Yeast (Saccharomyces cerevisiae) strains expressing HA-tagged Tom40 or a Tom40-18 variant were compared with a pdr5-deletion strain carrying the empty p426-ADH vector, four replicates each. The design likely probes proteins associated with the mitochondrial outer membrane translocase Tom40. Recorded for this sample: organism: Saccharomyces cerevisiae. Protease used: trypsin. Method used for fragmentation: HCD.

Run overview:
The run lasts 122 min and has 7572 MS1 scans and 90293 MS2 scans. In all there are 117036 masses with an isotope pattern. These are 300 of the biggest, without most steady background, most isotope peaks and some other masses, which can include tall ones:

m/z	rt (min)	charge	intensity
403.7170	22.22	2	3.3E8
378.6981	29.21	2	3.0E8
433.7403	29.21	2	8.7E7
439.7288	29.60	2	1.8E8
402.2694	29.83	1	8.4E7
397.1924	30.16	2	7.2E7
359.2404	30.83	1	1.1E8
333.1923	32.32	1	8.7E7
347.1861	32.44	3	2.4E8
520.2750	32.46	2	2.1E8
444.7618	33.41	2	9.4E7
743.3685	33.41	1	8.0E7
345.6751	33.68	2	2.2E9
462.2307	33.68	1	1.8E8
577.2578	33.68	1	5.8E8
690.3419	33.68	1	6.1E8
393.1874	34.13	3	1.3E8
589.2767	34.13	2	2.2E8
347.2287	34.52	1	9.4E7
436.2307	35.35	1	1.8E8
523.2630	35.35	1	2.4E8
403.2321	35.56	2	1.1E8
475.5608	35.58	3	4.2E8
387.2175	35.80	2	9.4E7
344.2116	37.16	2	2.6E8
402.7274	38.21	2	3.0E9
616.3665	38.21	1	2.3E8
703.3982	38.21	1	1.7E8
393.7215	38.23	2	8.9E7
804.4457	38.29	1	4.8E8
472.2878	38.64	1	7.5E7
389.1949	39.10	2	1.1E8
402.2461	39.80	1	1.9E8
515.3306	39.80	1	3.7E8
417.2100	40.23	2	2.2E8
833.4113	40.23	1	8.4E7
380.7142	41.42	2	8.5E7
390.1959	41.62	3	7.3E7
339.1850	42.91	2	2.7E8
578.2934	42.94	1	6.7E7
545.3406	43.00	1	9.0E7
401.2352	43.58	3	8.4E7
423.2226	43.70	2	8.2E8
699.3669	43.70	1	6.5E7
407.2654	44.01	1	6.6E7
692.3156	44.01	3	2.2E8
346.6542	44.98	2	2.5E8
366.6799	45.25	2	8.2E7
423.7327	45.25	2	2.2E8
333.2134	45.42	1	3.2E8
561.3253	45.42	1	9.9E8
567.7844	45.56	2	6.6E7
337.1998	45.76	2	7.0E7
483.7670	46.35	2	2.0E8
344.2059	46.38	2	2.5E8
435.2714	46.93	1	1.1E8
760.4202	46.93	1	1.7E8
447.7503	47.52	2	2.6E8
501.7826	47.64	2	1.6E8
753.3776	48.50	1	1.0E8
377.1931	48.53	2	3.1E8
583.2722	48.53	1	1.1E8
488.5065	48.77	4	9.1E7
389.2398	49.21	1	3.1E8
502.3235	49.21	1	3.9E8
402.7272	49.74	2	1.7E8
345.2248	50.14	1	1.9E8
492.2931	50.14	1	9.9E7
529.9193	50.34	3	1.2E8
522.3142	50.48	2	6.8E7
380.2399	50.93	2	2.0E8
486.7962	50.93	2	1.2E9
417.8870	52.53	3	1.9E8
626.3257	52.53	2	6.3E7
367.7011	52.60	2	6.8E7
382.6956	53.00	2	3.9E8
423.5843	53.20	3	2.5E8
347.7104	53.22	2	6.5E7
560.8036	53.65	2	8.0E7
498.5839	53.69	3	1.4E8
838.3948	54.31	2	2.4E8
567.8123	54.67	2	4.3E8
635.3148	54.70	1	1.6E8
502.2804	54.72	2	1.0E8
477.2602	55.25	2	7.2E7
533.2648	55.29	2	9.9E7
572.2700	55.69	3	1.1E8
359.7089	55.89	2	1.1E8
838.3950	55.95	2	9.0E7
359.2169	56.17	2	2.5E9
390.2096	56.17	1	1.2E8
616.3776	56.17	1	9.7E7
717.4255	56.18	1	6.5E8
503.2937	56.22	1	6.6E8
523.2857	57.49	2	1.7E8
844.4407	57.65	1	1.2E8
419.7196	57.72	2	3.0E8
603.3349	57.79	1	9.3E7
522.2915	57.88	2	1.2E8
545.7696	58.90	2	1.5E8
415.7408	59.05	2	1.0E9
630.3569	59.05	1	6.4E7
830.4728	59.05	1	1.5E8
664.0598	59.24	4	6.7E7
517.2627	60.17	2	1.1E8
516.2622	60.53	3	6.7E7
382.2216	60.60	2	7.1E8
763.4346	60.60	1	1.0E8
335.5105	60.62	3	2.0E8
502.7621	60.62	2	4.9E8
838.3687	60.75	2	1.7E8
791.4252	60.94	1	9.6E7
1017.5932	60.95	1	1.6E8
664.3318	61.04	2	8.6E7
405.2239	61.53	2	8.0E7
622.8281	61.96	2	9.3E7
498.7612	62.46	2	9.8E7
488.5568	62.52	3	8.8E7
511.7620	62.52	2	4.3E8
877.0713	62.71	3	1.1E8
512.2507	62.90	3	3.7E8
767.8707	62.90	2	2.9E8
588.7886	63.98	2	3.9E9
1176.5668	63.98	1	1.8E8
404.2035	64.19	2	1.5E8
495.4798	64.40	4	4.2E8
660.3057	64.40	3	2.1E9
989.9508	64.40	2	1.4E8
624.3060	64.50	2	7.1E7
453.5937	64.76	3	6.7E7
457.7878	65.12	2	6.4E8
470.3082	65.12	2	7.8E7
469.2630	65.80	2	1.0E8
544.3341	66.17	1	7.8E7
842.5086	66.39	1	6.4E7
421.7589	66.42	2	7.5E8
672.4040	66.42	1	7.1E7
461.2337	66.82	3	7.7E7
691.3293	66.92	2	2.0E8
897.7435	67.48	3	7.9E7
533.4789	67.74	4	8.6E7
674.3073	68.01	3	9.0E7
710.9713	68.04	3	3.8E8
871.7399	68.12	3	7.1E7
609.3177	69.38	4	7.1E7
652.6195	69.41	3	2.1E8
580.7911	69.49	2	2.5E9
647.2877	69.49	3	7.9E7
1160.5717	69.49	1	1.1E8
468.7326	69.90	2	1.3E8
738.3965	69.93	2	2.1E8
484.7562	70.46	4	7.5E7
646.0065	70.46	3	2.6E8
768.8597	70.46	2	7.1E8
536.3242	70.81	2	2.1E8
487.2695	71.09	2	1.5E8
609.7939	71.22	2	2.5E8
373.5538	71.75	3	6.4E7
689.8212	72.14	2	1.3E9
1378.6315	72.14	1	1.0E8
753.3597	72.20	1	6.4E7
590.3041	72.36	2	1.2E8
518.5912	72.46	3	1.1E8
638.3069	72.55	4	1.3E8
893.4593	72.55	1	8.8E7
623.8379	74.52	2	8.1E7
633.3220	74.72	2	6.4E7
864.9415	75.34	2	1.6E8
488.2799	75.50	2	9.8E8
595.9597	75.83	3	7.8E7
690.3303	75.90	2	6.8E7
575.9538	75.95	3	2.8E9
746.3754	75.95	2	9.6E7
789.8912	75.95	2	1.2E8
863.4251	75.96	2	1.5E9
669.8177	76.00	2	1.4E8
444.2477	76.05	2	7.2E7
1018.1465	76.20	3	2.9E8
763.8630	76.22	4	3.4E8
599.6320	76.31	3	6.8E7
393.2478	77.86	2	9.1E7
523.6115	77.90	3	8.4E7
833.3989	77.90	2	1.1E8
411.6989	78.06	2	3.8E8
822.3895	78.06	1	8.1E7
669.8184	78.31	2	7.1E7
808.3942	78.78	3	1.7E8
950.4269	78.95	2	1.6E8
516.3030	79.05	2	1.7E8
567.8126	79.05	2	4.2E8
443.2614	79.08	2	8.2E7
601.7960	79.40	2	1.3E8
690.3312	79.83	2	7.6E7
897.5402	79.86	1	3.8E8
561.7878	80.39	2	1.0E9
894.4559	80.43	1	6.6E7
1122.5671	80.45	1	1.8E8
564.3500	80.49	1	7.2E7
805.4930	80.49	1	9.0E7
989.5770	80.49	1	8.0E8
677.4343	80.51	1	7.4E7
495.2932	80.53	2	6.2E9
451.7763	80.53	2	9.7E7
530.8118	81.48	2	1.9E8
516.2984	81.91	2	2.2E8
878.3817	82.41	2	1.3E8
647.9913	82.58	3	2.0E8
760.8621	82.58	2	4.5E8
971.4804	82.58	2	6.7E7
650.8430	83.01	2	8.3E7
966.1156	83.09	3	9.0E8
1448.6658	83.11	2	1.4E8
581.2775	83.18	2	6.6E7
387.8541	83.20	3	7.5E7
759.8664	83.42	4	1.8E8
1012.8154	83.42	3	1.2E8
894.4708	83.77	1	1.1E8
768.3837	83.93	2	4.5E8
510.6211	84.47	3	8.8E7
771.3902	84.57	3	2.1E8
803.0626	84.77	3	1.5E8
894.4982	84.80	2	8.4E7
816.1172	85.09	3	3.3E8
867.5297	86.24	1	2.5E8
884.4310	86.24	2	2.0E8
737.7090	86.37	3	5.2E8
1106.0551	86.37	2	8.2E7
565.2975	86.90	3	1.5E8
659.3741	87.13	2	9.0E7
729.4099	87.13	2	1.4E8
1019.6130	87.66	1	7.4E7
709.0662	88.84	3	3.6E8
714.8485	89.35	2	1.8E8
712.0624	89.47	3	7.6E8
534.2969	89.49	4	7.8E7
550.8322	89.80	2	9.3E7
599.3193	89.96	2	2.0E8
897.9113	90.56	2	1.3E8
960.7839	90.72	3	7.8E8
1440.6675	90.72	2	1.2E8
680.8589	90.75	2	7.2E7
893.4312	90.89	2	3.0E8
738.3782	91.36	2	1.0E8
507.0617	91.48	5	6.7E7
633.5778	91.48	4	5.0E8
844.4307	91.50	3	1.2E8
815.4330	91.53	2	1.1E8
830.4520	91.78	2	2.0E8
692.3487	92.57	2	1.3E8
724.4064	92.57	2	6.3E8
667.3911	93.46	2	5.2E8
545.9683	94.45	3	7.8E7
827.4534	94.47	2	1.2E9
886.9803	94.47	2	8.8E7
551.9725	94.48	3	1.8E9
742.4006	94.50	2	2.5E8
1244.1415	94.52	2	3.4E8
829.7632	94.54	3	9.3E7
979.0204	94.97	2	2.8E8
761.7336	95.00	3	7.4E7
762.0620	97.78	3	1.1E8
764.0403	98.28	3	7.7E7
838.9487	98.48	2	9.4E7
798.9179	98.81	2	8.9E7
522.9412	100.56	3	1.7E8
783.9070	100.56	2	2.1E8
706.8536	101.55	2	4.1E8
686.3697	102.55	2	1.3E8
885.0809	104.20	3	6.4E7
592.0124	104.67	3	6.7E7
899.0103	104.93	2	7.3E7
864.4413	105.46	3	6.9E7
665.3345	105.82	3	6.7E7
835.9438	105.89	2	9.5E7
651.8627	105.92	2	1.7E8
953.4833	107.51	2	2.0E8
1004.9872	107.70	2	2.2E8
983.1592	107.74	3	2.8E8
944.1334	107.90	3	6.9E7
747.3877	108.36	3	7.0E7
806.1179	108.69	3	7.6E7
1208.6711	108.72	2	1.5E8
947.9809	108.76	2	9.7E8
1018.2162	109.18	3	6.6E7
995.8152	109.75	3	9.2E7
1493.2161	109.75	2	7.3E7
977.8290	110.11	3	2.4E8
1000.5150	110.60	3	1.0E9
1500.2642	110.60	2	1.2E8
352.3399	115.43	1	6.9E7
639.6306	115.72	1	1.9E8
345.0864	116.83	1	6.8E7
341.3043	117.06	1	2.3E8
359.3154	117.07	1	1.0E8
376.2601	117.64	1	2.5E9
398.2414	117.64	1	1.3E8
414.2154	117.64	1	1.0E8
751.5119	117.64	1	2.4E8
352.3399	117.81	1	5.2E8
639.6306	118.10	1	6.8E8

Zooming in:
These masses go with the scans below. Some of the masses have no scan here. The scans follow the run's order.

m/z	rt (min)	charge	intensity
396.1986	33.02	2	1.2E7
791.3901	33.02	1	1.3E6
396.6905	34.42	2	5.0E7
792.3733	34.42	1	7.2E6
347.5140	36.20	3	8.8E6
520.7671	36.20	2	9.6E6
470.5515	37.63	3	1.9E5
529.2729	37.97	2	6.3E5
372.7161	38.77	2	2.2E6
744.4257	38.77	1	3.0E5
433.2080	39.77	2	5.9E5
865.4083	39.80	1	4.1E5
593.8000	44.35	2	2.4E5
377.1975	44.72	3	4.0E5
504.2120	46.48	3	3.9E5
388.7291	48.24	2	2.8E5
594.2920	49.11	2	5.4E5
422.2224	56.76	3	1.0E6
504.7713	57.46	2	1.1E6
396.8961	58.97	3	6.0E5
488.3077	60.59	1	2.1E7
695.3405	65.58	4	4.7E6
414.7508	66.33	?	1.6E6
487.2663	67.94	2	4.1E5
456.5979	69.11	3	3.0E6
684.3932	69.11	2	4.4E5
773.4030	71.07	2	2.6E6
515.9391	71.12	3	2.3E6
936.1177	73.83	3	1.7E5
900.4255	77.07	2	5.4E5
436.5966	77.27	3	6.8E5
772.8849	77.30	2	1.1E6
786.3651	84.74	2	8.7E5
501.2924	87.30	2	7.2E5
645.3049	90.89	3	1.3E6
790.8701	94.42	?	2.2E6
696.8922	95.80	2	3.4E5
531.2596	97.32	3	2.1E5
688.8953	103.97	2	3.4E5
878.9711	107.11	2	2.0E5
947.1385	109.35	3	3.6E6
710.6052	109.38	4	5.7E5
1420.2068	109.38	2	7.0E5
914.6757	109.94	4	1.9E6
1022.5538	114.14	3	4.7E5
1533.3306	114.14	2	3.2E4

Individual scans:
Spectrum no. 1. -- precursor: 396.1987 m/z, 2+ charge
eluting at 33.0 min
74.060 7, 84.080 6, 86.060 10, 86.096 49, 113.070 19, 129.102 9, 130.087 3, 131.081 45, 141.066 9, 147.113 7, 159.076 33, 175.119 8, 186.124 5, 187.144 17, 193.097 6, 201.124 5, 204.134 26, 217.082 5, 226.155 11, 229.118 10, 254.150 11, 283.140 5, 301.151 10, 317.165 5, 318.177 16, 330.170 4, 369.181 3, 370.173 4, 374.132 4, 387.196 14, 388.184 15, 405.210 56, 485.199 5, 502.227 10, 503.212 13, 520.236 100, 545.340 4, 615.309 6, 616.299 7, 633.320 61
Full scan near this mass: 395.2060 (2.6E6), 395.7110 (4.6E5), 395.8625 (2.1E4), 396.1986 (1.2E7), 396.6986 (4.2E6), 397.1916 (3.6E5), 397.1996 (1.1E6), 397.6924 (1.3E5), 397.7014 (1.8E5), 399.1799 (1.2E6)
Fragment matches: 147.113: y1+ +K | 204.134: y2+ +G | 318.177: y3+ +N | 405.210: y4+ +S | 520.236: y5+ +D | 633.320: y6+ +L | 317.165: y6++ | 159.076: b2+ +GT | 129.102: y1-H2O+ | 130.087: y1-NH3+ | 186.124: y2-H2O+ | 301.151: y3-NH3+ | 388.184: y4-NH3+ | 502.227: y5-H2O+ | 503.212: y5-NH3+ | 615.309: y6-H2O+ | 616.299: y6-NH3+ | 141.066: b2-H2O+ | 254.150: b3-H2O+ | 369.181: b4-H2O+ | 131.081: a2+ | 387.196: parent-H2O++ | 201.124: int LD-CO | 229.118: int LD | 374.132: int DSNG | 74.060: imm. T | 84.080: imm. K-NH3 | 86.096: imm. L/I
First choice: GTLDSNGK, probability 99%

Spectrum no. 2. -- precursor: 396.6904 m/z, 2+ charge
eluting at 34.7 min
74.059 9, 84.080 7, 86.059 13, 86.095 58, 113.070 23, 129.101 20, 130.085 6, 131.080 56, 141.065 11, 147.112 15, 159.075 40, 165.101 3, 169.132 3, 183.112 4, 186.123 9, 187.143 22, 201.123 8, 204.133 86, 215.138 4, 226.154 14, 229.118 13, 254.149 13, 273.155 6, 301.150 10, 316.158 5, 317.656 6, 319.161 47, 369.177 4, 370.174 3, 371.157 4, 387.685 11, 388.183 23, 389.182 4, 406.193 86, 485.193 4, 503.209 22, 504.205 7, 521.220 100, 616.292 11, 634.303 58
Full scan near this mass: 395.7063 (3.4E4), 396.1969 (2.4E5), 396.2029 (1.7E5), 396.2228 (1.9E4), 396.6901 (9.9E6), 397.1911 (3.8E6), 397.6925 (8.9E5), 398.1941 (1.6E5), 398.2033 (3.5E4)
Relative to scan 1, this peptide measures about 0.98 Da heavier. Recurring here: scan 1's b2+, y1+ and y2+. Shifted by that mass, divided by the ion's charge: that scan's y3+ to 319.161, y4+ to 406.193, y5+ to 521.220, y6+ to 634.303, y6++ to 317.656.
Fragment matches: 147.112: y1+ +K | 204.133: y2+ +G | 319.161: y3+ +N[Deamidated] | 406.193: y4+ +S | 521.220: y5+ +D | 634.303: y6+ +L | 317.656: y6++ | 159.075: b2+ +GT | 129.101: y1-H2O+ | 130.085: y1-NH3+ | 186.123: y2-H2O+ | 301.150: y3-H2O+ | 388.183: y4-H2O+ | 503.209: y5-H2O+ | 616.292: y6-H2O+ | 141.065: b2-H2O+ | 254.149: b3-H2O+ | 369.177: b4-H2O+ | 131.080: a2+ | 387.685: parent-H2O++ | 187.143: int TL-CO | 201.123: int LD-CO | 215.138: int TL | 229.118: int LD | 74.059: imm. T | 84.080: imm. K-NH3 | 86.095: imm. L/I
First choice: GTLDSN[Deamidated]GK, probability 98%

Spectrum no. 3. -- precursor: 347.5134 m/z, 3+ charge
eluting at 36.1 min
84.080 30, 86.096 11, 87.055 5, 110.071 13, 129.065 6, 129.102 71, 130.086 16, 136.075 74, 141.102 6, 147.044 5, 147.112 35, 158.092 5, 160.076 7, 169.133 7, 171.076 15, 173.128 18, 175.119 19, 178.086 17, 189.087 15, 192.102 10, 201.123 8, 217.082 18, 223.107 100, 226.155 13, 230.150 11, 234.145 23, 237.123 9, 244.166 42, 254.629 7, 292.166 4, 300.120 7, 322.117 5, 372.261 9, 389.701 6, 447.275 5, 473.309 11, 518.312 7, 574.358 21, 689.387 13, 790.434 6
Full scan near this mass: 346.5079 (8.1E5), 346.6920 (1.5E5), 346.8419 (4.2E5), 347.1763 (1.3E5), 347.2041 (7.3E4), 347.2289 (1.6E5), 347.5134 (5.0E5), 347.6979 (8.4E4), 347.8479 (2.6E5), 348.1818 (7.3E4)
Fragment matches: 147.112: y1+ +K | 244.166: y2+ +P | 372.261: y3+ +K | 473.309: y4+ +T | 574.358: y5+ +T | 689.387: y6+ +N[Deamidated] | 790.434: y7+ +T | 129.102: y1-H2O+ | 130.086: y1-NH3+ | 226.155: y2-H2O+ | 223.107: a2+ | 189.087: int TN[Deamidated]-CO | 217.082: int TN[Deamidated] | 230.150: int TK | 84.080: imm. K-NH3 | 136.075: imm. Y
First choice: SYTN[Deamidated]TTKPK, probability 99%

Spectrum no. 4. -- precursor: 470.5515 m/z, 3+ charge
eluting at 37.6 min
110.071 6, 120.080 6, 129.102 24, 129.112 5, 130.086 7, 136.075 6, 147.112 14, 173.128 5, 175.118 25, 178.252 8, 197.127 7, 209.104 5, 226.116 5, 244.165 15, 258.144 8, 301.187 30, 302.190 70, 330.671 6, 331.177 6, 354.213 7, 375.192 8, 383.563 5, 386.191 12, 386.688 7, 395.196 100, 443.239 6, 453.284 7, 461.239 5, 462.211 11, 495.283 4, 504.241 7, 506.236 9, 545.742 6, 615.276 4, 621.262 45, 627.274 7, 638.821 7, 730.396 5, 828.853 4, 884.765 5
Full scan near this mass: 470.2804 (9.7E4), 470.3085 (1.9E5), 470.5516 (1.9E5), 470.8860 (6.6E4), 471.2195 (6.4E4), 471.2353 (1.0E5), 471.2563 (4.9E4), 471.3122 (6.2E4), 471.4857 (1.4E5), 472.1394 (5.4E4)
Fragment matches: 175.118: y1+ +R | 504.241: y4+ +EAE | 330.671: y5++ +R | 395.196: y6++ +E | 545.742: y9++ +ADD | 506.236: b4+ | 621.262: b5+ +D | 386.191: y6-H2O++ | 386.688: y6-NH3++ | 615.276: y10-NH3++ | 136.075: imm. Y
First choice: YRADDEREAER, probability 99%

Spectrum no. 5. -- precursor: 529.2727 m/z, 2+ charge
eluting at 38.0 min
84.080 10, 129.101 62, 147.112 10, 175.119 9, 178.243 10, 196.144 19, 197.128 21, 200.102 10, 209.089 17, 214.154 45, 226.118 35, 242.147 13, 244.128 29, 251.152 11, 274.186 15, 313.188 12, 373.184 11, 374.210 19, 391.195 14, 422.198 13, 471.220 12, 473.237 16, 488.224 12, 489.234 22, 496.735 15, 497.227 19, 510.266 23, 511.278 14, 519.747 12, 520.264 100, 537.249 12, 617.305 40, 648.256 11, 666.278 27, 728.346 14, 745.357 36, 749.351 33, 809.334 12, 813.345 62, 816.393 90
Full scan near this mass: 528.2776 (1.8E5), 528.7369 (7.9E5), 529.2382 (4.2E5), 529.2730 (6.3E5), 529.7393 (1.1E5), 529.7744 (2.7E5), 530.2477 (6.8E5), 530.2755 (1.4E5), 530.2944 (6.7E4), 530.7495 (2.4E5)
Fragment matches: 175.119: y1+ +R | 374.210: y3+ +AQ | 489.234: y4+ +D | 617.305: y5+ +Q | 745.357: y6+ +Q | 373.184: y6++ | 816.393: y7+ +A | 242.147: b2+ +QI | 313.188: b3+ +A | 728.346: y6-NH3+ | 214.154: a2+ | 520.264: parent-H2O++ | 200.102: int AQ
First choice: QIAQQDAQR, probability 99%

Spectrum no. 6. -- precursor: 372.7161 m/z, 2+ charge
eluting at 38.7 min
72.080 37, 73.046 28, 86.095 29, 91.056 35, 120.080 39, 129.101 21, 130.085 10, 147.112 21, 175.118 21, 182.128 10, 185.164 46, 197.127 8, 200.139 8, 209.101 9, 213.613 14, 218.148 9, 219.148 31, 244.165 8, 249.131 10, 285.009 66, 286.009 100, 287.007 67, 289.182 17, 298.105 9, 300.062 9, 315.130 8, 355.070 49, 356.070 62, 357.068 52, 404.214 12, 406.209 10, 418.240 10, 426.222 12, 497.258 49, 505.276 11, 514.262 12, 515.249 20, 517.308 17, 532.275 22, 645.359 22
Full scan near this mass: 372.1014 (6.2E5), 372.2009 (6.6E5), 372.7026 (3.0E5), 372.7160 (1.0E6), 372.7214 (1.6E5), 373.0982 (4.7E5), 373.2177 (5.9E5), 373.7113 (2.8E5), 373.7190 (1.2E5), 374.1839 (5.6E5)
Fragment matches: 147.112: y1+ +K | 218.148: y2+ +A | 289.182: y3+ +A | 404.214: y4+ +D | 532.275: y5+ +Q | 645.359: y6+ +L | 129.101: y1-H2O+ | 130.085: y1-NH3+ | 200.139: y2-H2O+ | 514.262: y5-H2O+ | 515.249: y5-NH3+ | 185.164: a2+ | 315.130: int QDA | 72.080: imm. V | 86.095: imm. L/I
First choice: VLQDAAK, probability 99%

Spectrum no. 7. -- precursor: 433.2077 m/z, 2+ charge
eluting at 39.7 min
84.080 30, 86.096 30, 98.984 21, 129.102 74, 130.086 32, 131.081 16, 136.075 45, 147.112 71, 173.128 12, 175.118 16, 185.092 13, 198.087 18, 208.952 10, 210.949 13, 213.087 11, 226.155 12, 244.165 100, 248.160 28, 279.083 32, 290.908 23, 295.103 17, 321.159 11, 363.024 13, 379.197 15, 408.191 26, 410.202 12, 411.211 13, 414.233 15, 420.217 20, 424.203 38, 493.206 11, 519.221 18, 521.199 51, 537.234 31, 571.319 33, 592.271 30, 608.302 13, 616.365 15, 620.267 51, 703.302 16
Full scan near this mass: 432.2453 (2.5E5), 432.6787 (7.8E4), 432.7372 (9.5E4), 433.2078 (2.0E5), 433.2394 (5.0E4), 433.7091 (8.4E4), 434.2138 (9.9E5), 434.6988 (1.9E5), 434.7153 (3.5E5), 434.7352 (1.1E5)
Fragment matches: 147.112: y1+ +K | 321.159: y2+ +C[+71.0371] | 408.191: y3+ +S | 537.234: y4+ +E | 129.102: y1-H2O+ | 130.086: y1-NH3+ | 519.221: y4-H2O+ | 198.087: b2-H2O+ | 424.203: parent-H2O++ | 84.080: imm. K-NH3 | 86.096: imm. L/I
First choice: QSIESC[+71.0371]K, probability 90%

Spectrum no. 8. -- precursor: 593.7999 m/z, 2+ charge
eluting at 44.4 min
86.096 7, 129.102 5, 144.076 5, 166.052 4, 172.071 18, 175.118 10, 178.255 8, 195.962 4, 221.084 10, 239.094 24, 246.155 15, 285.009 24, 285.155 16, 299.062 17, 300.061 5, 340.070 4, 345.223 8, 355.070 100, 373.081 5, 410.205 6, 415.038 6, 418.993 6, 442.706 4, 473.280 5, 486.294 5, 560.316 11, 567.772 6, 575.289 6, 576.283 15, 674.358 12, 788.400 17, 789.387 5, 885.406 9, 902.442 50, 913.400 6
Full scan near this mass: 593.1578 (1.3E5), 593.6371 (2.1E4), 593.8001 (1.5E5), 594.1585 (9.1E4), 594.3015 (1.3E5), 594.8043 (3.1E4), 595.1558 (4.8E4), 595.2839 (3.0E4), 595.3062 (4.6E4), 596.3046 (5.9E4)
Fragment matches: 175.118: y1+ +R | 246.155: y2+ +A | 345.223: y3+ +V | 473.280: y4+ +Q | 560.316: y5+ +S | 674.358: y6+ +N | 788.400: y7+ +N | 902.442: y8+ +N | 172.071: b2+ +NG | 285.155: b3+ +L | 885.406: y8-NH3+ | 144.076: a2+ | 86.096: imm. L/I
First choice: NGLNNNSQVAR, probability 99%

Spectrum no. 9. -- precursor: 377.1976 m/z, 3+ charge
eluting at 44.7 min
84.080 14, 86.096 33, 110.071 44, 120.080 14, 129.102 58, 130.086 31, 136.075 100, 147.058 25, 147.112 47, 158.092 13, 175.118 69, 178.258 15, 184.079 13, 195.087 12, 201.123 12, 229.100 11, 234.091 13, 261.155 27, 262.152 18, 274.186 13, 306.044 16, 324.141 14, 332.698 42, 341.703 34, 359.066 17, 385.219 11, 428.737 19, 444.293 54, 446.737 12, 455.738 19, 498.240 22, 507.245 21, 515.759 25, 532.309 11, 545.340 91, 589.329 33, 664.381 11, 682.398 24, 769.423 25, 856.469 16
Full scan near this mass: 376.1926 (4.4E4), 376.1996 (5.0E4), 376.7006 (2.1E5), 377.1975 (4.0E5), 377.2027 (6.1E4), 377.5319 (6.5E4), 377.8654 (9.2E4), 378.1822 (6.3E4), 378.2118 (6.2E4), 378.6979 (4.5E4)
Fragment matches: 175.118: y1+ +R | 274.186: y2+ +V | 444.293: y4+ +GL | 545.340: y5+ +T | 682.398: y6+ +H | 341.703: y6++ | 769.423: y7+ +S | 385.219: y7++ | 856.469: y8+ +S | 428.737: y8++ | 515.759: y9++ +C[+71.0371] | 158.092: y1-NH3+ | 664.381: y6-H2O+ | 332.698: y6-H2O++ | 507.245: y9-NH3++ | 86.096: imm. L/I | 110.071: imm. H
First choice: VC[+71.0371]SSHTGLVR, probability 90%

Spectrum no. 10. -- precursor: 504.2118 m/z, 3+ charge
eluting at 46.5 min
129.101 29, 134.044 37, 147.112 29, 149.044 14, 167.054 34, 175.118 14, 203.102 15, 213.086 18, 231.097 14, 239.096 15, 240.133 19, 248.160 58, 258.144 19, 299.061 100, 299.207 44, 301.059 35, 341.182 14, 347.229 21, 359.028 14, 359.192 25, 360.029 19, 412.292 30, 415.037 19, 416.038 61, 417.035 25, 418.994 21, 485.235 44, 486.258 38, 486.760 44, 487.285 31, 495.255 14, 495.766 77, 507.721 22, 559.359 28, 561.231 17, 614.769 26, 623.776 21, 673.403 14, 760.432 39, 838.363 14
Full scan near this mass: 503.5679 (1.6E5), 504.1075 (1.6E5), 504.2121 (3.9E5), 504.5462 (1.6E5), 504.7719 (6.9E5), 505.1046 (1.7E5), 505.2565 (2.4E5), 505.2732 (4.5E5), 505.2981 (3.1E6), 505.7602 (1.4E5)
Fragment matches: 134.044: y1+ +D | 258.144: b4++ | 623.776: b11++ | 507.721: b9-H2O++ | 614.769: b11-H2O++ | 231.097: a2+ | 359.192: a3+
First choice: EEKKDTEGDVDMD, probability 65%

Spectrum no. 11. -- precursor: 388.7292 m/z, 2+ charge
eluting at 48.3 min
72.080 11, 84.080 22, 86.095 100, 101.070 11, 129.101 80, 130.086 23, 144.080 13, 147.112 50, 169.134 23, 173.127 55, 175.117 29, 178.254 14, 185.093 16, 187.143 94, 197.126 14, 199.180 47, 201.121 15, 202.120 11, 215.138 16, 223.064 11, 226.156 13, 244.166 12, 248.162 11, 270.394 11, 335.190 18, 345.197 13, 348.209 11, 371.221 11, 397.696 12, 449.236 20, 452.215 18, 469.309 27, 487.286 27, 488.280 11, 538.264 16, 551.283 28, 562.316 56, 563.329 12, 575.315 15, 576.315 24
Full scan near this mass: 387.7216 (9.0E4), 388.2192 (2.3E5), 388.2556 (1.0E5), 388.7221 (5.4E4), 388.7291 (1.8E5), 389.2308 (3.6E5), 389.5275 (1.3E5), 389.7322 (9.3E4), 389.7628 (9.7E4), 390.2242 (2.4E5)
Fragment matches: 147.112: y1+ +K | 248.162: y2+ +T | 335.190: y3+ +S | 449.236: y4+ +N | 562.316: y5+ +I | 215.138: b2+ +TL | 129.101: y1-H2O+ | 130.086: y1-NH3+ | 197.126: b2-H2O+ | 187.143: a2+ | 84.080: imm. K-NH3 | 86.095: imm. L/I
First choice: TLINSTK, probability 98%

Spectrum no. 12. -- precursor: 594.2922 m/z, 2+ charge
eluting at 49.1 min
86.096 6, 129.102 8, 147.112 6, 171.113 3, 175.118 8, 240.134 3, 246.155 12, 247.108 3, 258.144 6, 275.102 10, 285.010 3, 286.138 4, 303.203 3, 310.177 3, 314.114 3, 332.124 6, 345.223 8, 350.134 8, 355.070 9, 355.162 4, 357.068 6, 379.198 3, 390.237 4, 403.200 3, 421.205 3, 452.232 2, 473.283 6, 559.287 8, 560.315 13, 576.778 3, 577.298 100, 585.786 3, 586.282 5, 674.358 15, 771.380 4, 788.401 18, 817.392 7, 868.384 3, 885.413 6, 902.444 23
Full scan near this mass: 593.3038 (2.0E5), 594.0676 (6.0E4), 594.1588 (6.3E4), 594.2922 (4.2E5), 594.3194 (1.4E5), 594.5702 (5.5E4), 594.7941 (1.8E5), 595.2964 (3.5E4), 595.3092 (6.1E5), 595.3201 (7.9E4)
Compared with scan 8, the neutral mass is about 0.98 Da heavier. Shared peaks include scan 8's y1+, y2+, y3+, y4+, y5+, y6+, y7+ and y8+. Moved by the same mass: scan 8's b3+ to 286.138.
Fragment matches: 175.118: y1+ +R | 246.155: y2+ +A | 345.223: y3+ +V | 473.283: y4+ +Q | 560.315: y5+ +S | 674.358: y6+ +N | 788.401: y7+ +N | 902.444: y8+ +N | 286.138: b3+ +N[Deamidated]GL | 771.380: y7-NH3+ | 885.413: y8-NH3+ | 258.144: a3+ | 86.096: imm. L/I
First choice: N[Deamidated]GLNNNSQVAR, probability 98%

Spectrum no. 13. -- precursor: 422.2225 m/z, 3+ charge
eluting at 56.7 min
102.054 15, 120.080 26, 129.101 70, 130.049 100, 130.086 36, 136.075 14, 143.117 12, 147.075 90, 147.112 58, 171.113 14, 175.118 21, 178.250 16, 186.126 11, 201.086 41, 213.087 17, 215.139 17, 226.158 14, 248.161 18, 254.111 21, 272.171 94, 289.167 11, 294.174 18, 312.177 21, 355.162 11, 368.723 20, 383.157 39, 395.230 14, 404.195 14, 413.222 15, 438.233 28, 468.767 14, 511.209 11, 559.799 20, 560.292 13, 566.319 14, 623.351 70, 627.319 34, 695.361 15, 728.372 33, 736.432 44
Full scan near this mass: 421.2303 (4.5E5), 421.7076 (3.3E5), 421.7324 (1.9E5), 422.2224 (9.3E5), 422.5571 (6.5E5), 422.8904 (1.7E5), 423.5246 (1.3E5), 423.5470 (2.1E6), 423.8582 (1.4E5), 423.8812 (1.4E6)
Fragment matches: 147.112: y1+ +K | 438.233: y3+ +YQ | 623.351: y5+ +GK | 312.177: y5++ | 201.086: b2+ +[Acetyl]-AS | 129.101: y1-H2O+ | 130.086: y1-NH3+ | 254.111: b3-H2O+ | 383.157: b4-H2O+ | 102.054: imm. E | 136.075: imm. Y
First choice: [Acetyl]-ASAELQGKYQK, probability 55%; [Acetyl]-ASAEQLGKYQK, probability 40%

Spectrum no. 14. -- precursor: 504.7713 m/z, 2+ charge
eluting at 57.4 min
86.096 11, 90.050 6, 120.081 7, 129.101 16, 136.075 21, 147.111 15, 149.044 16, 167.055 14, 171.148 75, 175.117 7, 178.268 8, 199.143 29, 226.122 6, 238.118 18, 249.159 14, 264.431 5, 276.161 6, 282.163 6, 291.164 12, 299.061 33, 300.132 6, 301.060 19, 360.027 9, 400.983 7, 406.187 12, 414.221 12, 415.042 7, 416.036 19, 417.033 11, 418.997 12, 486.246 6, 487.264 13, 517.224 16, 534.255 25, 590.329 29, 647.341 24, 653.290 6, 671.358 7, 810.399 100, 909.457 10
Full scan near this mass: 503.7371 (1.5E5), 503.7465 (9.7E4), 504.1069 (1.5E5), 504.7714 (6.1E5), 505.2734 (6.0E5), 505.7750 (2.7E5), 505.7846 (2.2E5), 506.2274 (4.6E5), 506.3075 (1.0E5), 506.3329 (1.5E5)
Fragment matches: 147.111: y1+ +K | 291.164: y3+ +SG | 406.187: y4+ +D | 534.255: y5+ +Q | 647.341: y6+ +I | 810.399: y7+ +Y | 909.457: y8+ +V | 199.143: b2+ +VV | 129.101: y1-H2O+ | 517.224: y5-NH3+ | 171.148: a2+ | 86.096: imm. L/I | 136.075: imm. Y
First choice: VVYIQDSGK, probability 99%

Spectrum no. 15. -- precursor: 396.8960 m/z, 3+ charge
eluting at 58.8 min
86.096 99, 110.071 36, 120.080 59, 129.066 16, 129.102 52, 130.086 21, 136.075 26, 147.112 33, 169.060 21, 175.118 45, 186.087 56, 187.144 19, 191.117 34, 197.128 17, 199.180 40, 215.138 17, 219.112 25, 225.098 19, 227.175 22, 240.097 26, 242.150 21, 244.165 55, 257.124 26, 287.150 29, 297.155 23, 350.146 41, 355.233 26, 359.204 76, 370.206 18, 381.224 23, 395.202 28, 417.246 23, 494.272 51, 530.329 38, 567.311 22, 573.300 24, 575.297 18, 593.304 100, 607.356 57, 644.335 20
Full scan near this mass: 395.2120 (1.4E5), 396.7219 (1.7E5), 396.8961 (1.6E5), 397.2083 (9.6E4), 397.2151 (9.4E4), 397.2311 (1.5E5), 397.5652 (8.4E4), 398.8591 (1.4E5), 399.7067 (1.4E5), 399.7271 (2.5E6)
Fragment matches: 147.112: y1+ +K | 244.165: y2+ +P | 381.224: y3+ +H | 191.117: y3++ | 593.304: y5+ +PD | 297.155: y5++ | 227.175: b2+ +IL | 355.233: b3+ +Q | 129.102: y1-H2O+ | 130.086: y1-NH3+ | 575.297: y5-H2O+ | 199.180: a2+ | 350.146: int PDH | 370.206: int LQQ | 86.096: imm. L/I | 110.071: imm. H
First choice: ILQQIPDHPK, probability 99%

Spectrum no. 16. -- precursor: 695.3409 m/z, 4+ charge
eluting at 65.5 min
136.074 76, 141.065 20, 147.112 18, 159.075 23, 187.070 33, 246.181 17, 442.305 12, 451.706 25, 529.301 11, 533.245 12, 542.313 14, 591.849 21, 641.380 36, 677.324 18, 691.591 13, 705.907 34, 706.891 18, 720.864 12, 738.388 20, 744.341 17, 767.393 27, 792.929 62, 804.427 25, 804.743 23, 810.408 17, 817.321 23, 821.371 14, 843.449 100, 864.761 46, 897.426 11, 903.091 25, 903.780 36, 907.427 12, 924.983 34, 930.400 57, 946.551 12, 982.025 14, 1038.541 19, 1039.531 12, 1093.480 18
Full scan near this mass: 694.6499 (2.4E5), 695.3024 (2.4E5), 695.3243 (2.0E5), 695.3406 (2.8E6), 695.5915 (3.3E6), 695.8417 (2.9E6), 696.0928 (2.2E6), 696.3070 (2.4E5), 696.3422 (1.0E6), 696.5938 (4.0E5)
Fragment matches: 147.112: y1+ +K | 246.181: y2+ +V | 442.305: y4+ +PV | 946.551: y9+ | 542.313: y10++ +H | 591.849: y11++ +V | 641.380: y12++ +V | 705.907: y13++ +E | 792.929: y14++ +C[+71.0371] | 843.449: y15++ +T | 924.983: y16++ +Y | 1038.541: y18++ +NL | 738.388: y19+++ +H | 767.393: y20+++ +S | 810.408: y21+++ +E | 864.761: y22+++ +Y | 903.091: y23+++ +D | 187.070: b2+ +AD | 817.321: b7+ | 930.400: b8+ +L | 159.075: a2+ | 136.074: imm. Y
First choice: ADYESHNLYTC[+71.0371]EVVHK[+14.0157]TSSSPVVK, probability 35%

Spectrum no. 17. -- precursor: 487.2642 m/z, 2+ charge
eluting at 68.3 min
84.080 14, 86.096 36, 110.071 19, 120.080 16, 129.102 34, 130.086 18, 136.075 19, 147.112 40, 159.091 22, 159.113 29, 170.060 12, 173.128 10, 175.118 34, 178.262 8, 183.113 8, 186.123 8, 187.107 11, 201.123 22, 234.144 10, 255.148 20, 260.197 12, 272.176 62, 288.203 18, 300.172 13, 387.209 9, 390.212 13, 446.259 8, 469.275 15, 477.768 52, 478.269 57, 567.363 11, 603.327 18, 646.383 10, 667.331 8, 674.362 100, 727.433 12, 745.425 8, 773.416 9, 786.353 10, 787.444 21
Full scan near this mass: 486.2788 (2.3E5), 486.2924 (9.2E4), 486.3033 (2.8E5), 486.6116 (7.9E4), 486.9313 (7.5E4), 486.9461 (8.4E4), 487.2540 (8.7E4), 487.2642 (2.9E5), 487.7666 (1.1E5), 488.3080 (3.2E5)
Fragment matches: 175.118: y1+ +R | 390.212: y4+ +SGA | 603.327: y6+ +NV | 674.362: y7+ +A | 787.444: y8+ +I | 300.172: b2+ +WI | 272.176: a2+ | 86.096: imm. L/I | 159.091: imm. W
First choice: WIANVSGAR, probability 99%

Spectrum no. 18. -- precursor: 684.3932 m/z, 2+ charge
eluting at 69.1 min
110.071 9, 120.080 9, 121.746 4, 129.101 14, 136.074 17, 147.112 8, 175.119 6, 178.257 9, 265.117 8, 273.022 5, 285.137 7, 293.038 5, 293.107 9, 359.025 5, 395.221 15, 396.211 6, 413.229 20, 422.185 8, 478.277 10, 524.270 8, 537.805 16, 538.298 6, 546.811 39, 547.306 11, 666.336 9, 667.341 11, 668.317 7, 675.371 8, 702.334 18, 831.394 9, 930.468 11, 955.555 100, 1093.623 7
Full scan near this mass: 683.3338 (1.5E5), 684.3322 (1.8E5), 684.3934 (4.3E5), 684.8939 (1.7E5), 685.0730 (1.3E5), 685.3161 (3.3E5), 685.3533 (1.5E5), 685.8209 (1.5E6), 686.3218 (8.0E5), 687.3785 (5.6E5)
Fragment matches: 175.119: y1+ +R | 955.555: y8+ | 478.277: y8++ | 546.811: y9++ +H | 413.229: b3+ +KFH | 537.805: y9-H2O++ | 538.298: y9-NH3++ | 395.221: b3-H2O+ | 110.071: imm. H | 120.080: imm. F
First choice: KFHPESQLLLR, probability 90%

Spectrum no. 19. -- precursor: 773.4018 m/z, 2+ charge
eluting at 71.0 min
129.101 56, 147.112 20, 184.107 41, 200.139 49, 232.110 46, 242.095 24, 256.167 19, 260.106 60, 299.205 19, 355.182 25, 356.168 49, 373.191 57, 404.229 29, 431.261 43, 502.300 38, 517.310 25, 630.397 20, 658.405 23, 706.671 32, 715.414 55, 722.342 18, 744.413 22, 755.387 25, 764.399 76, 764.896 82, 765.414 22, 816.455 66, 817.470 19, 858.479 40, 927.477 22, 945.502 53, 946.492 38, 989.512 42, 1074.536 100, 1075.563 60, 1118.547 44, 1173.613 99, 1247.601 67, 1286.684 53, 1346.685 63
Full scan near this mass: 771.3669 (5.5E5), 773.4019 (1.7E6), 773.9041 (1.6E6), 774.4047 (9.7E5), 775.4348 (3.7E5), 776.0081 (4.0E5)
Fragment matches: 147.112: y1+ +K | 431.261: y4+ +GQV | 502.300: y5+ +A | 715.414: y8+ +GGV | 816.455: y9+ +T | 945.502: y10+ +E | 1074.536: y11+ +E | 1173.613: y12+ +V | 1286.684: y13+ +I | 260.106: b2+ +QM | 373.191: b3+ +I | 129.101: y1-H2O+ | 927.477: y10-H2O+ | 242.095: b2-H2O+ | 355.182: b3-H2O+ | 356.168: b3-NH3+ | 232.110: a2+ | 764.399: parent-H2O++ | 764.896: parent-NH3++
First choice: QMIVEETGGVAGQVK, probability 99%

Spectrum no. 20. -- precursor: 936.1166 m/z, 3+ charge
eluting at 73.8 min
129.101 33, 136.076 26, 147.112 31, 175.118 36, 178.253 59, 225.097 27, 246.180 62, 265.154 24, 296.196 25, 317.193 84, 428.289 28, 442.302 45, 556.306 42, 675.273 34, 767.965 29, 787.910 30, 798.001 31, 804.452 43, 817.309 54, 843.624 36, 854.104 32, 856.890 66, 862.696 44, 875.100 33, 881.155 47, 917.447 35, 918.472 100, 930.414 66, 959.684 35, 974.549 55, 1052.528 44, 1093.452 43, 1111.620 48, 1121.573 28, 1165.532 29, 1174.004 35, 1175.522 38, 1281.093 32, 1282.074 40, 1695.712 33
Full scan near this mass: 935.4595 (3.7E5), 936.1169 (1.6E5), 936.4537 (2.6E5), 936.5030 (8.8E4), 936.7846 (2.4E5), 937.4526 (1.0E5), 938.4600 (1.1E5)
Fragment matches: 147.112: y1+ +K | 246.180: y2+ +V | 442.302: y4+ +PV | 804.452: y8+ | 974.549: y9+ +K[+42.0106] | 1111.620: y10+ +H | 556.306: y10++ | 1052.528: y18++ | 817.309: b7+ | 1093.452: b9+ +LY | 1695.712: b14+ | 1281.093: b22++ | 129.101: y1-H2O+ | 1174.004: b20-H2O++ | 296.196: int PVV | 136.076: imm. Y
First choice: ADYESHNLYTC[+71.0371]EVVHK[+42.0106]TSSSPVVK, probability 40%

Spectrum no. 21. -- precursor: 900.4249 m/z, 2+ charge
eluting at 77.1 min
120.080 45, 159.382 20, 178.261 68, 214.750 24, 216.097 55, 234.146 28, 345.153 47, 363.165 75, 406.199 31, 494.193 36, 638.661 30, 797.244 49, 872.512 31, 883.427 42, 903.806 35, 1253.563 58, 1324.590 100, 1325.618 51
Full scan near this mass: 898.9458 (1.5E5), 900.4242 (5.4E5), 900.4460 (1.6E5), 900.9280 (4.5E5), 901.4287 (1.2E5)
Fragment matches: 234.146: y2+ +SK | 406.199: y4+ +DG | 1253.563: y11+ | 1324.590: y12+ +A | 216.097: b2+ +NT | 363.165: b3+ +F | 345.153: b3-H2O+ | 120.080: imm. F
First choice: NTFIAENNEYVVDGSK, probability 90%

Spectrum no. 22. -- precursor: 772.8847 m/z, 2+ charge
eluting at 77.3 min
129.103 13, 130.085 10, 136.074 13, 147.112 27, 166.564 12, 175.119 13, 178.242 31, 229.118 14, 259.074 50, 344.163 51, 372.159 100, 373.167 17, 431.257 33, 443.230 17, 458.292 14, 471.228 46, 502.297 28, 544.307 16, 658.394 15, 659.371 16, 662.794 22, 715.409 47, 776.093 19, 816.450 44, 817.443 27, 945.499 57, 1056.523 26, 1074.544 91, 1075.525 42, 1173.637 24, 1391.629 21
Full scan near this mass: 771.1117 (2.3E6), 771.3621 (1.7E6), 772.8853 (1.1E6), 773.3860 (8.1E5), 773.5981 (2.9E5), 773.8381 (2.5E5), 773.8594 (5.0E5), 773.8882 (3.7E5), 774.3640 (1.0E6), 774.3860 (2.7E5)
Against scan 19, the neutral mass is about 1.03 Da lighter. Recurring here: that scan's y1+, y4+, y5+, y8+, y9+, y10+ and y11+. Shifted by that mass: scan 19's b2+ to 259.074, b3+ to 372.159.
Fragment matches: 147.112: y1+ +K | 431.257: y4+ +GQV | 502.297: y5+ +A | 658.394: y7+ +GV | 715.409: y8+ +G | 816.450: y9+ +T | 945.499: y10+ +E | 1074.544: y11+ +E | 259.074: b2+ +[Gln->pyro-Glu]-QM[Oxidation] | 372.159: b3+ +I | 471.228: b4+ +V | 129.103: y1-H2O+ | 130.085: y1-NH3+ | 1056.523: y11-H2O+ | 344.163: a3+ | 443.230: a4+ | 229.118: int VE
First choice: [Gln->pyro-Glu]-QM[Oxidation]IVEETGGVAGQVK, probability 99%

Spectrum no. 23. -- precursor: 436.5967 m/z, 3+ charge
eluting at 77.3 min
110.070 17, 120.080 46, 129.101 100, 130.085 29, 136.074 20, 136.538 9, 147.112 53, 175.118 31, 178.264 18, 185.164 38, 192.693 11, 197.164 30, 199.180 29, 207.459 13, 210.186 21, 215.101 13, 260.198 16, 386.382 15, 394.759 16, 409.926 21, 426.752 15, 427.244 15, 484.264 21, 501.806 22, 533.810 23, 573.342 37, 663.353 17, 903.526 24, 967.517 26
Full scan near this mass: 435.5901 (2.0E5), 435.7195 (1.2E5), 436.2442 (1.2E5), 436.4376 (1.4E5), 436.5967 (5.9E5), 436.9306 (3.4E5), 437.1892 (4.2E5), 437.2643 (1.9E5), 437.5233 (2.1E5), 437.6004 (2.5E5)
Fragment matches: 147.112: y1+ +K | 260.198: y2+ +L | 426.752: y7++ | 967.517: y8+ +D | 484.264: y8++ | 533.810: y9++ +V | 129.101: y1-H2O+ | 130.085: y1-NH3+ | 903.526: y8-CH4SO+ | 120.080: imm. F
First choice: KIVDGFM[Oxidation]KLLK, probability 99%

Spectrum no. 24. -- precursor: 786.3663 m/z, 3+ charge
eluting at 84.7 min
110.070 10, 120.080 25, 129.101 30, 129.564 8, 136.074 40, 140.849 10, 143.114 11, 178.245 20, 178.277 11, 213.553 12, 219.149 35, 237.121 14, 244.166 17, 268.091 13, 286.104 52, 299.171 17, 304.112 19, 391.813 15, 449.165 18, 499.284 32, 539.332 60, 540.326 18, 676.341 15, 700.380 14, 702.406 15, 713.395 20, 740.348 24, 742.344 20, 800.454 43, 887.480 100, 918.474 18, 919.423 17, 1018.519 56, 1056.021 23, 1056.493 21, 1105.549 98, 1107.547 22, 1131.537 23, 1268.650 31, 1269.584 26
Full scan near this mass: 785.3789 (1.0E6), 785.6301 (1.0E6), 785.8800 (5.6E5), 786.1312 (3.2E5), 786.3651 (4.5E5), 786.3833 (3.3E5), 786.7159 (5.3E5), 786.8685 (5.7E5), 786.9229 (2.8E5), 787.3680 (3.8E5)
Fragment matches: none made
First choice: none found

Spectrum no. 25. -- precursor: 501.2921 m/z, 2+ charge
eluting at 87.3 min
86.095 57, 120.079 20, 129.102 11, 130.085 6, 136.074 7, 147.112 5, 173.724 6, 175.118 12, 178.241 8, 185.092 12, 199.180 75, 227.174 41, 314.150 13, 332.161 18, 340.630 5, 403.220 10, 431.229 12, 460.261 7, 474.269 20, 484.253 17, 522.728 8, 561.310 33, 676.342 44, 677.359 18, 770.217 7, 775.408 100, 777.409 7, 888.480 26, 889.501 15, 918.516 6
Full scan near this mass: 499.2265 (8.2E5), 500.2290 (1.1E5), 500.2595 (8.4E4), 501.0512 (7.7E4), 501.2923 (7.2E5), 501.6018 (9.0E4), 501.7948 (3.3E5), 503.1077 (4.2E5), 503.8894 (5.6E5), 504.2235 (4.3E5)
Fragment matches: 175.118: y1+ +R | 460.261: y3+ +WV | 561.310: y4+ +T | 676.342: y5+ +D | 775.408: y6+ +V | 888.480: y7+ +L | 227.174: b2+ +IL | 199.180: a2+ | 86.095: imm. L/I
First choice: ILVDTWVR, probability 99%

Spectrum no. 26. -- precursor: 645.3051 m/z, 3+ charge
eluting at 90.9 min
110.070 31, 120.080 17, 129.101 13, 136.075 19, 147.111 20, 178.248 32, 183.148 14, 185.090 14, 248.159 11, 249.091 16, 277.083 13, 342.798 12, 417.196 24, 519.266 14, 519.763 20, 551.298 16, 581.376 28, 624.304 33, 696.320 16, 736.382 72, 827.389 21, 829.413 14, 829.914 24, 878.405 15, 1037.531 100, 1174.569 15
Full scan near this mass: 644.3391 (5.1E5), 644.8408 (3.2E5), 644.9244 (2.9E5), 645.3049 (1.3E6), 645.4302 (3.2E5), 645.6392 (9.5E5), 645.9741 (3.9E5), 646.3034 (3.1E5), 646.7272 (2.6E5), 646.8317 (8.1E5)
Fragment matches: 147.111: y1+ +K | 827.389: y6+ | 1037.531: y8+ +PL | 519.266: y8++ | 1174.569: y9+ +H | 736.382: y12++ +PSL | 829.413: y14++ +AD | 277.083: b2+ +M[Oxidation]E | 129.101: y1-H2O+ | 696.320: b7-CH4SO+ | 249.091: a2+ | 185.090: int PS | 110.070: imm. H | 120.080: imm. F | 829.914: y14++ iso1
First choice: M[Oxidation]EADPSLHPLFEQFEK, probability 90%

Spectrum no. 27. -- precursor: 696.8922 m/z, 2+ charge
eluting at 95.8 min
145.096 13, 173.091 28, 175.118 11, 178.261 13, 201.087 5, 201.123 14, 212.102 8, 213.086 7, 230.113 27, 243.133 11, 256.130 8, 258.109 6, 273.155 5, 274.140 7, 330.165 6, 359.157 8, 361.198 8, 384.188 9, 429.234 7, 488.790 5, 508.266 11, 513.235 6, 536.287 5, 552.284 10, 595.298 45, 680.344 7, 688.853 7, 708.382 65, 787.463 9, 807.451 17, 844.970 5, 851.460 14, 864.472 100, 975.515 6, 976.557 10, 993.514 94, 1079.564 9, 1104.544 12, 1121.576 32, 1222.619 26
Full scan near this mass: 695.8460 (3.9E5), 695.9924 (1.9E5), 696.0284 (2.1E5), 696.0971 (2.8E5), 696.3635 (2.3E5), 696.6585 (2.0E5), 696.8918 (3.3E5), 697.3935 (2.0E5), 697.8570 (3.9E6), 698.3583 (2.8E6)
Fragment matches: 175.118: y1+ +R | 536.287: y4+ +TIM[Oxidation] | 851.460: y7+ +TTL | 1079.564: y9+ +DI | 201.123: b2+ +VT | 429.234: b4+ +LD | 787.463: y7-CH4SO+
First choice: VTLDITTLTIM[Oxidation]R, probability 90%

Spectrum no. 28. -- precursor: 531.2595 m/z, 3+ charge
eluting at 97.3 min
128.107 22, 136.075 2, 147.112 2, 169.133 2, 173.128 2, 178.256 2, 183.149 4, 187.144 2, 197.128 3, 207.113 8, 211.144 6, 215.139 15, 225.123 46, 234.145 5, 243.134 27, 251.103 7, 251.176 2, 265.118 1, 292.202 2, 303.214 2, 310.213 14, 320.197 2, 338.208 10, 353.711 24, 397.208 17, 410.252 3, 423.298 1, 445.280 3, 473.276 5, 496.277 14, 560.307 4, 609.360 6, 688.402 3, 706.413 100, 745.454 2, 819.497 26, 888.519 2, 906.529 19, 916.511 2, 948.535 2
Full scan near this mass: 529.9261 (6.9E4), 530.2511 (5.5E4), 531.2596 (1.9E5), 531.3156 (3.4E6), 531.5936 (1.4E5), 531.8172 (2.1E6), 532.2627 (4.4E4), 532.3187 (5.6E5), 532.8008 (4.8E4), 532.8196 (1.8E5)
Fragment matches: 303.214: y2+ +KR | 745.454: y6+ | 251.103: a2+ | 136.075: imm. Y
First choice: DYEYFETILDKR, probability 60%

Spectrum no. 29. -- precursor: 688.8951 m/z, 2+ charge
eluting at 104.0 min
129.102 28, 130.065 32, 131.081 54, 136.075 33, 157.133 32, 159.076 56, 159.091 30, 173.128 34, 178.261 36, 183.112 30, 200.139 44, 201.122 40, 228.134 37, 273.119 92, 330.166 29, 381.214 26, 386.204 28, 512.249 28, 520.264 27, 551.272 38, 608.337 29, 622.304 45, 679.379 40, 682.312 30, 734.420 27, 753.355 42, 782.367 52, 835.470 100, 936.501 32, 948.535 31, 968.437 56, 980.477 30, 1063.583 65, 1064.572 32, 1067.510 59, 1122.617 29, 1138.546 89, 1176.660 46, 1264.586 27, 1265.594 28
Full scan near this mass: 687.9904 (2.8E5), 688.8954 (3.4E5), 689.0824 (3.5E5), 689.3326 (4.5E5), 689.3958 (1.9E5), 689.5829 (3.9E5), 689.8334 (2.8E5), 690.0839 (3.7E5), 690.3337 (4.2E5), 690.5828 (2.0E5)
Against scan 27, the neutral mass is about 15.99 Da lighter. Shared peaks include that scan's b2+. Moved by the same mass: that scan's y7+ to 835.470, y9+ to 1063.583.
Fragment matches: 734.420: y6+ | 835.470: y7+ +T | 1063.583: y9+ +DI | 1176.660: y10+ +L | 201.122: b2+ +VT | 183.112: b2-H2O+ | 173.128: a2+ | 330.166: int TLD
First choice: VTLDITTLTIMR, probability 90%

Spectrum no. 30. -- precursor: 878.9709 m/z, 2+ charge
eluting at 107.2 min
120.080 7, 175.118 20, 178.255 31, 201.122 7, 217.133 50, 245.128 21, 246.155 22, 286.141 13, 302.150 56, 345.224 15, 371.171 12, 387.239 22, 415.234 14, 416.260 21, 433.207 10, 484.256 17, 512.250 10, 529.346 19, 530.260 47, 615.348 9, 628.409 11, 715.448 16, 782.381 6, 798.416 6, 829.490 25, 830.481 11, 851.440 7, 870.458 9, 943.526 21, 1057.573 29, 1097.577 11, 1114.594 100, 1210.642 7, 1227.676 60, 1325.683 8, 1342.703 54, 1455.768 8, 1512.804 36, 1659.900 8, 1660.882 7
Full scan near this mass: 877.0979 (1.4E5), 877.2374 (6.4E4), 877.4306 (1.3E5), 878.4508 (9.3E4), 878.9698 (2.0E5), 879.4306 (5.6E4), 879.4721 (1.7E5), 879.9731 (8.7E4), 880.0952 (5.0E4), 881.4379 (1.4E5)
Fragment matches: 175.118: y1+ +R | 246.155: y2+ +A | 345.224: y3+ +V | 416.260: y4+ +A | 529.346: y5+ +L | 628.409: y6+ +V | 715.448: y7+ +S | 829.490: y8+ +N | 943.526: y9+ +N | 1057.573: y10+ +N | 1114.594: y11+ +G | 1227.676: y12+ +L | 1342.703: y13+ +D | 1455.768: y14+ +L | 1512.804: y15+ +G | 245.128: b2+ +PF | 302.150: b3+ +G | 415.234: b4+ +L | 530.260: b5+ +D | 1097.577: y11-NH3+ | 1210.642: y12-NH3+ | 1325.683: y13-NH3+ | 512.250: b5-H2O+ | 217.133: a2+ | 387.239: a4+ | 870.458: parent-NH3++ | 286.141: int GLD | 433.207: int FGLD | 120.080: imm. F
First choice: PFGLDLGNNNSVLAVAR, probability 99%

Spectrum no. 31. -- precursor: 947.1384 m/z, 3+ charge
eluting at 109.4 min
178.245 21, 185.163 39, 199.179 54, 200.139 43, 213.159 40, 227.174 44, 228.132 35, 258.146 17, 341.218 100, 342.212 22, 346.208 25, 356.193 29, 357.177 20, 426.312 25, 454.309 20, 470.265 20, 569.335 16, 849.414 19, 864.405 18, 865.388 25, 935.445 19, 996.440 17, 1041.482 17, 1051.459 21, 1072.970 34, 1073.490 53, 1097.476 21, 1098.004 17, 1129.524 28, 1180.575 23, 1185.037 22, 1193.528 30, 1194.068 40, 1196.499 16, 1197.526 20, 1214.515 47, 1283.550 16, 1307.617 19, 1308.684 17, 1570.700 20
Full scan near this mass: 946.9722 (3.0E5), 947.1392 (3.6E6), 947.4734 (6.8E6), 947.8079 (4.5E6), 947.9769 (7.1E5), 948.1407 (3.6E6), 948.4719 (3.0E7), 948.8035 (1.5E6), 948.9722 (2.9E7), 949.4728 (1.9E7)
Fragment matches: 346.208: y3+ +AQK | 849.414: y7+ | 1283.550: y11+ | 1072.970: y18++ | 1129.524: y19++ +I | 227.174: b2+ +LL | 341.218: b3+ +N | 454.309: b4+ +I | 258.146: y2-NH3+ | 1185.037: y20-NH3++ | 199.179: a2+ | 356.193: int NIQ
First choice: LLNIQIFETIYHASM[+15.9949]EASC[+71.0371]ELAQK, probability 90%

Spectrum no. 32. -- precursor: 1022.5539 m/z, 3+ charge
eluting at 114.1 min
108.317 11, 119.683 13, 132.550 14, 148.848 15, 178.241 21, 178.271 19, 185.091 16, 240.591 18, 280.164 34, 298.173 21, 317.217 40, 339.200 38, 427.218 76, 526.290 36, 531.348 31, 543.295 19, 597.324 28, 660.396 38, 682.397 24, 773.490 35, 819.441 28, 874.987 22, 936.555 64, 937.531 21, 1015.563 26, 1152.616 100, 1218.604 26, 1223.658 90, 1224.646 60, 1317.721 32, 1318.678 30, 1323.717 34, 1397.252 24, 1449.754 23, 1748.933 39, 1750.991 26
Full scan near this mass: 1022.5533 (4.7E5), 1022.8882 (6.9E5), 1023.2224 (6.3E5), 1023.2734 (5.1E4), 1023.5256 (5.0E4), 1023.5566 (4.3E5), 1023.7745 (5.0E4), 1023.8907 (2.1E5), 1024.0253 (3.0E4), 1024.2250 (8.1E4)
Fragment matches: 317.217: y3+ +GLK | 531.348: y5+ +TL | 660.396: y6+ +E | 773.490: y7+ +I | 936.555: y8+ +Y | 1152.616: y10+ +SE | 1223.658: y11+ +A | 1748.933: y16+ | 874.987: y16++ | 819.441: b7+ | 1317.721: b13+ | 1015.563: b9-H2O+ | 185.091: int PS | 339.200: int PIQ | 427.218: int PSLE | 526.290: int PSLEV | 597.324: int PSLEVA
First choice: GYPIQFLTIGAGVPSLEVASEYIETLGLK, probability 90%

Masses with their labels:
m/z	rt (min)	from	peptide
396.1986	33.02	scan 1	GTLDSNGK
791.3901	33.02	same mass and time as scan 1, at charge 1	GTLDSNGK
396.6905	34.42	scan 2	GTLDSN[Deamidated]GK
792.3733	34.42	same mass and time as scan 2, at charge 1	GTLDSN[Deamidated]GK
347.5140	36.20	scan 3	SYTN[Deamidated]TTKPK
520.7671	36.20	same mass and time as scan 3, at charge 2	SYTN[Deamidated]TTKPK
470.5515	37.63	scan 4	YRADDEREAER
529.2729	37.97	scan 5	QIAQQDAQR
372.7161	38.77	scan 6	VLQDAAK
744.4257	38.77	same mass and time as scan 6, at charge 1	VLQDAAK
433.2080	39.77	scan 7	QSIESC[+71.0371]K
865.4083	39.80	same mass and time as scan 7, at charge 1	QSIESC[+71.0371]K
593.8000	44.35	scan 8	NGLNNNSQVAR
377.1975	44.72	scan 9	VC[+71.0371]SSHTGLVR
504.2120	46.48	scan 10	EEKKDTEGDVDMD (uncertain)
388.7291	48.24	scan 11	TLINSTK
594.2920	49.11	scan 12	N[Deamidated]GLNNNSQVAR
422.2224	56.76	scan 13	[Acetyl]-ASAELQGKYQK (uncertain)
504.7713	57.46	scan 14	VVYIQDSGK
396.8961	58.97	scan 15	ILQQIPDHPK
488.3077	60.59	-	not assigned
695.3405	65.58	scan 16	ADYESHNLYTC[+71.0371]EVVHK[+14.0157]TSSSPVVK (only a guess)
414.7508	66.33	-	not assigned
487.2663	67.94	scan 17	WIANVSGAR
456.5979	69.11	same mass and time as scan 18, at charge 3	KFHPESQLLLR
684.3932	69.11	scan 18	KFHPESQLLLR
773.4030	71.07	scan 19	QMIVEETGGVAGQVK
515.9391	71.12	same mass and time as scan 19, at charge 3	QMIVEETGGVAGQVK
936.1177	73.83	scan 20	ADYESHNLYTC[+71.0371]EVVHK[+42.0106]TSSSPVVK (only a guess)
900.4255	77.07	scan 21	NTFIAENNEYVVDGSK
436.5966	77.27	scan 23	KIVDGFM[Oxidation]KLLK
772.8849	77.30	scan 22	[Gln->pyro-Glu]-QM[Oxidation]IVEETGGVAGQVK
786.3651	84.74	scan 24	not assigned
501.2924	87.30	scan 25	ILVDTWVR
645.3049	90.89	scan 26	M[Oxidation]EADPSLHPLFEQFEK
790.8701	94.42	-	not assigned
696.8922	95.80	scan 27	VTLDITTLTIM[Oxidation]R
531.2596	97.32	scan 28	DYEYFETILDKR (uncertain)
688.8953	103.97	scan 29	VTLDITTLTIMR
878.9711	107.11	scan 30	PFGLDLGNNNSVLAVAR
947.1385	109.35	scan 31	LLNIQIFETIYHASM[+15.9949]EASC[+71.0371]ELAQK
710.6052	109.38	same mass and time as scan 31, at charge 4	LLNIQIFETIYHASM[+15.9949]EASC[+71.0371]ELAQK
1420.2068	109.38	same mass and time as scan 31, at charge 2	LLNIQIFETIYHASM[+15.9949]EASC[+71.0371]ELAQK
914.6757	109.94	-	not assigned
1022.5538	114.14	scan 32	GYPIQFLTIGAGVPSLEVASEYIETLGLK
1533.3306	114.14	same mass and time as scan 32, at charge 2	GYPIQFLTIGAGVPSLEVASEYIETLGLK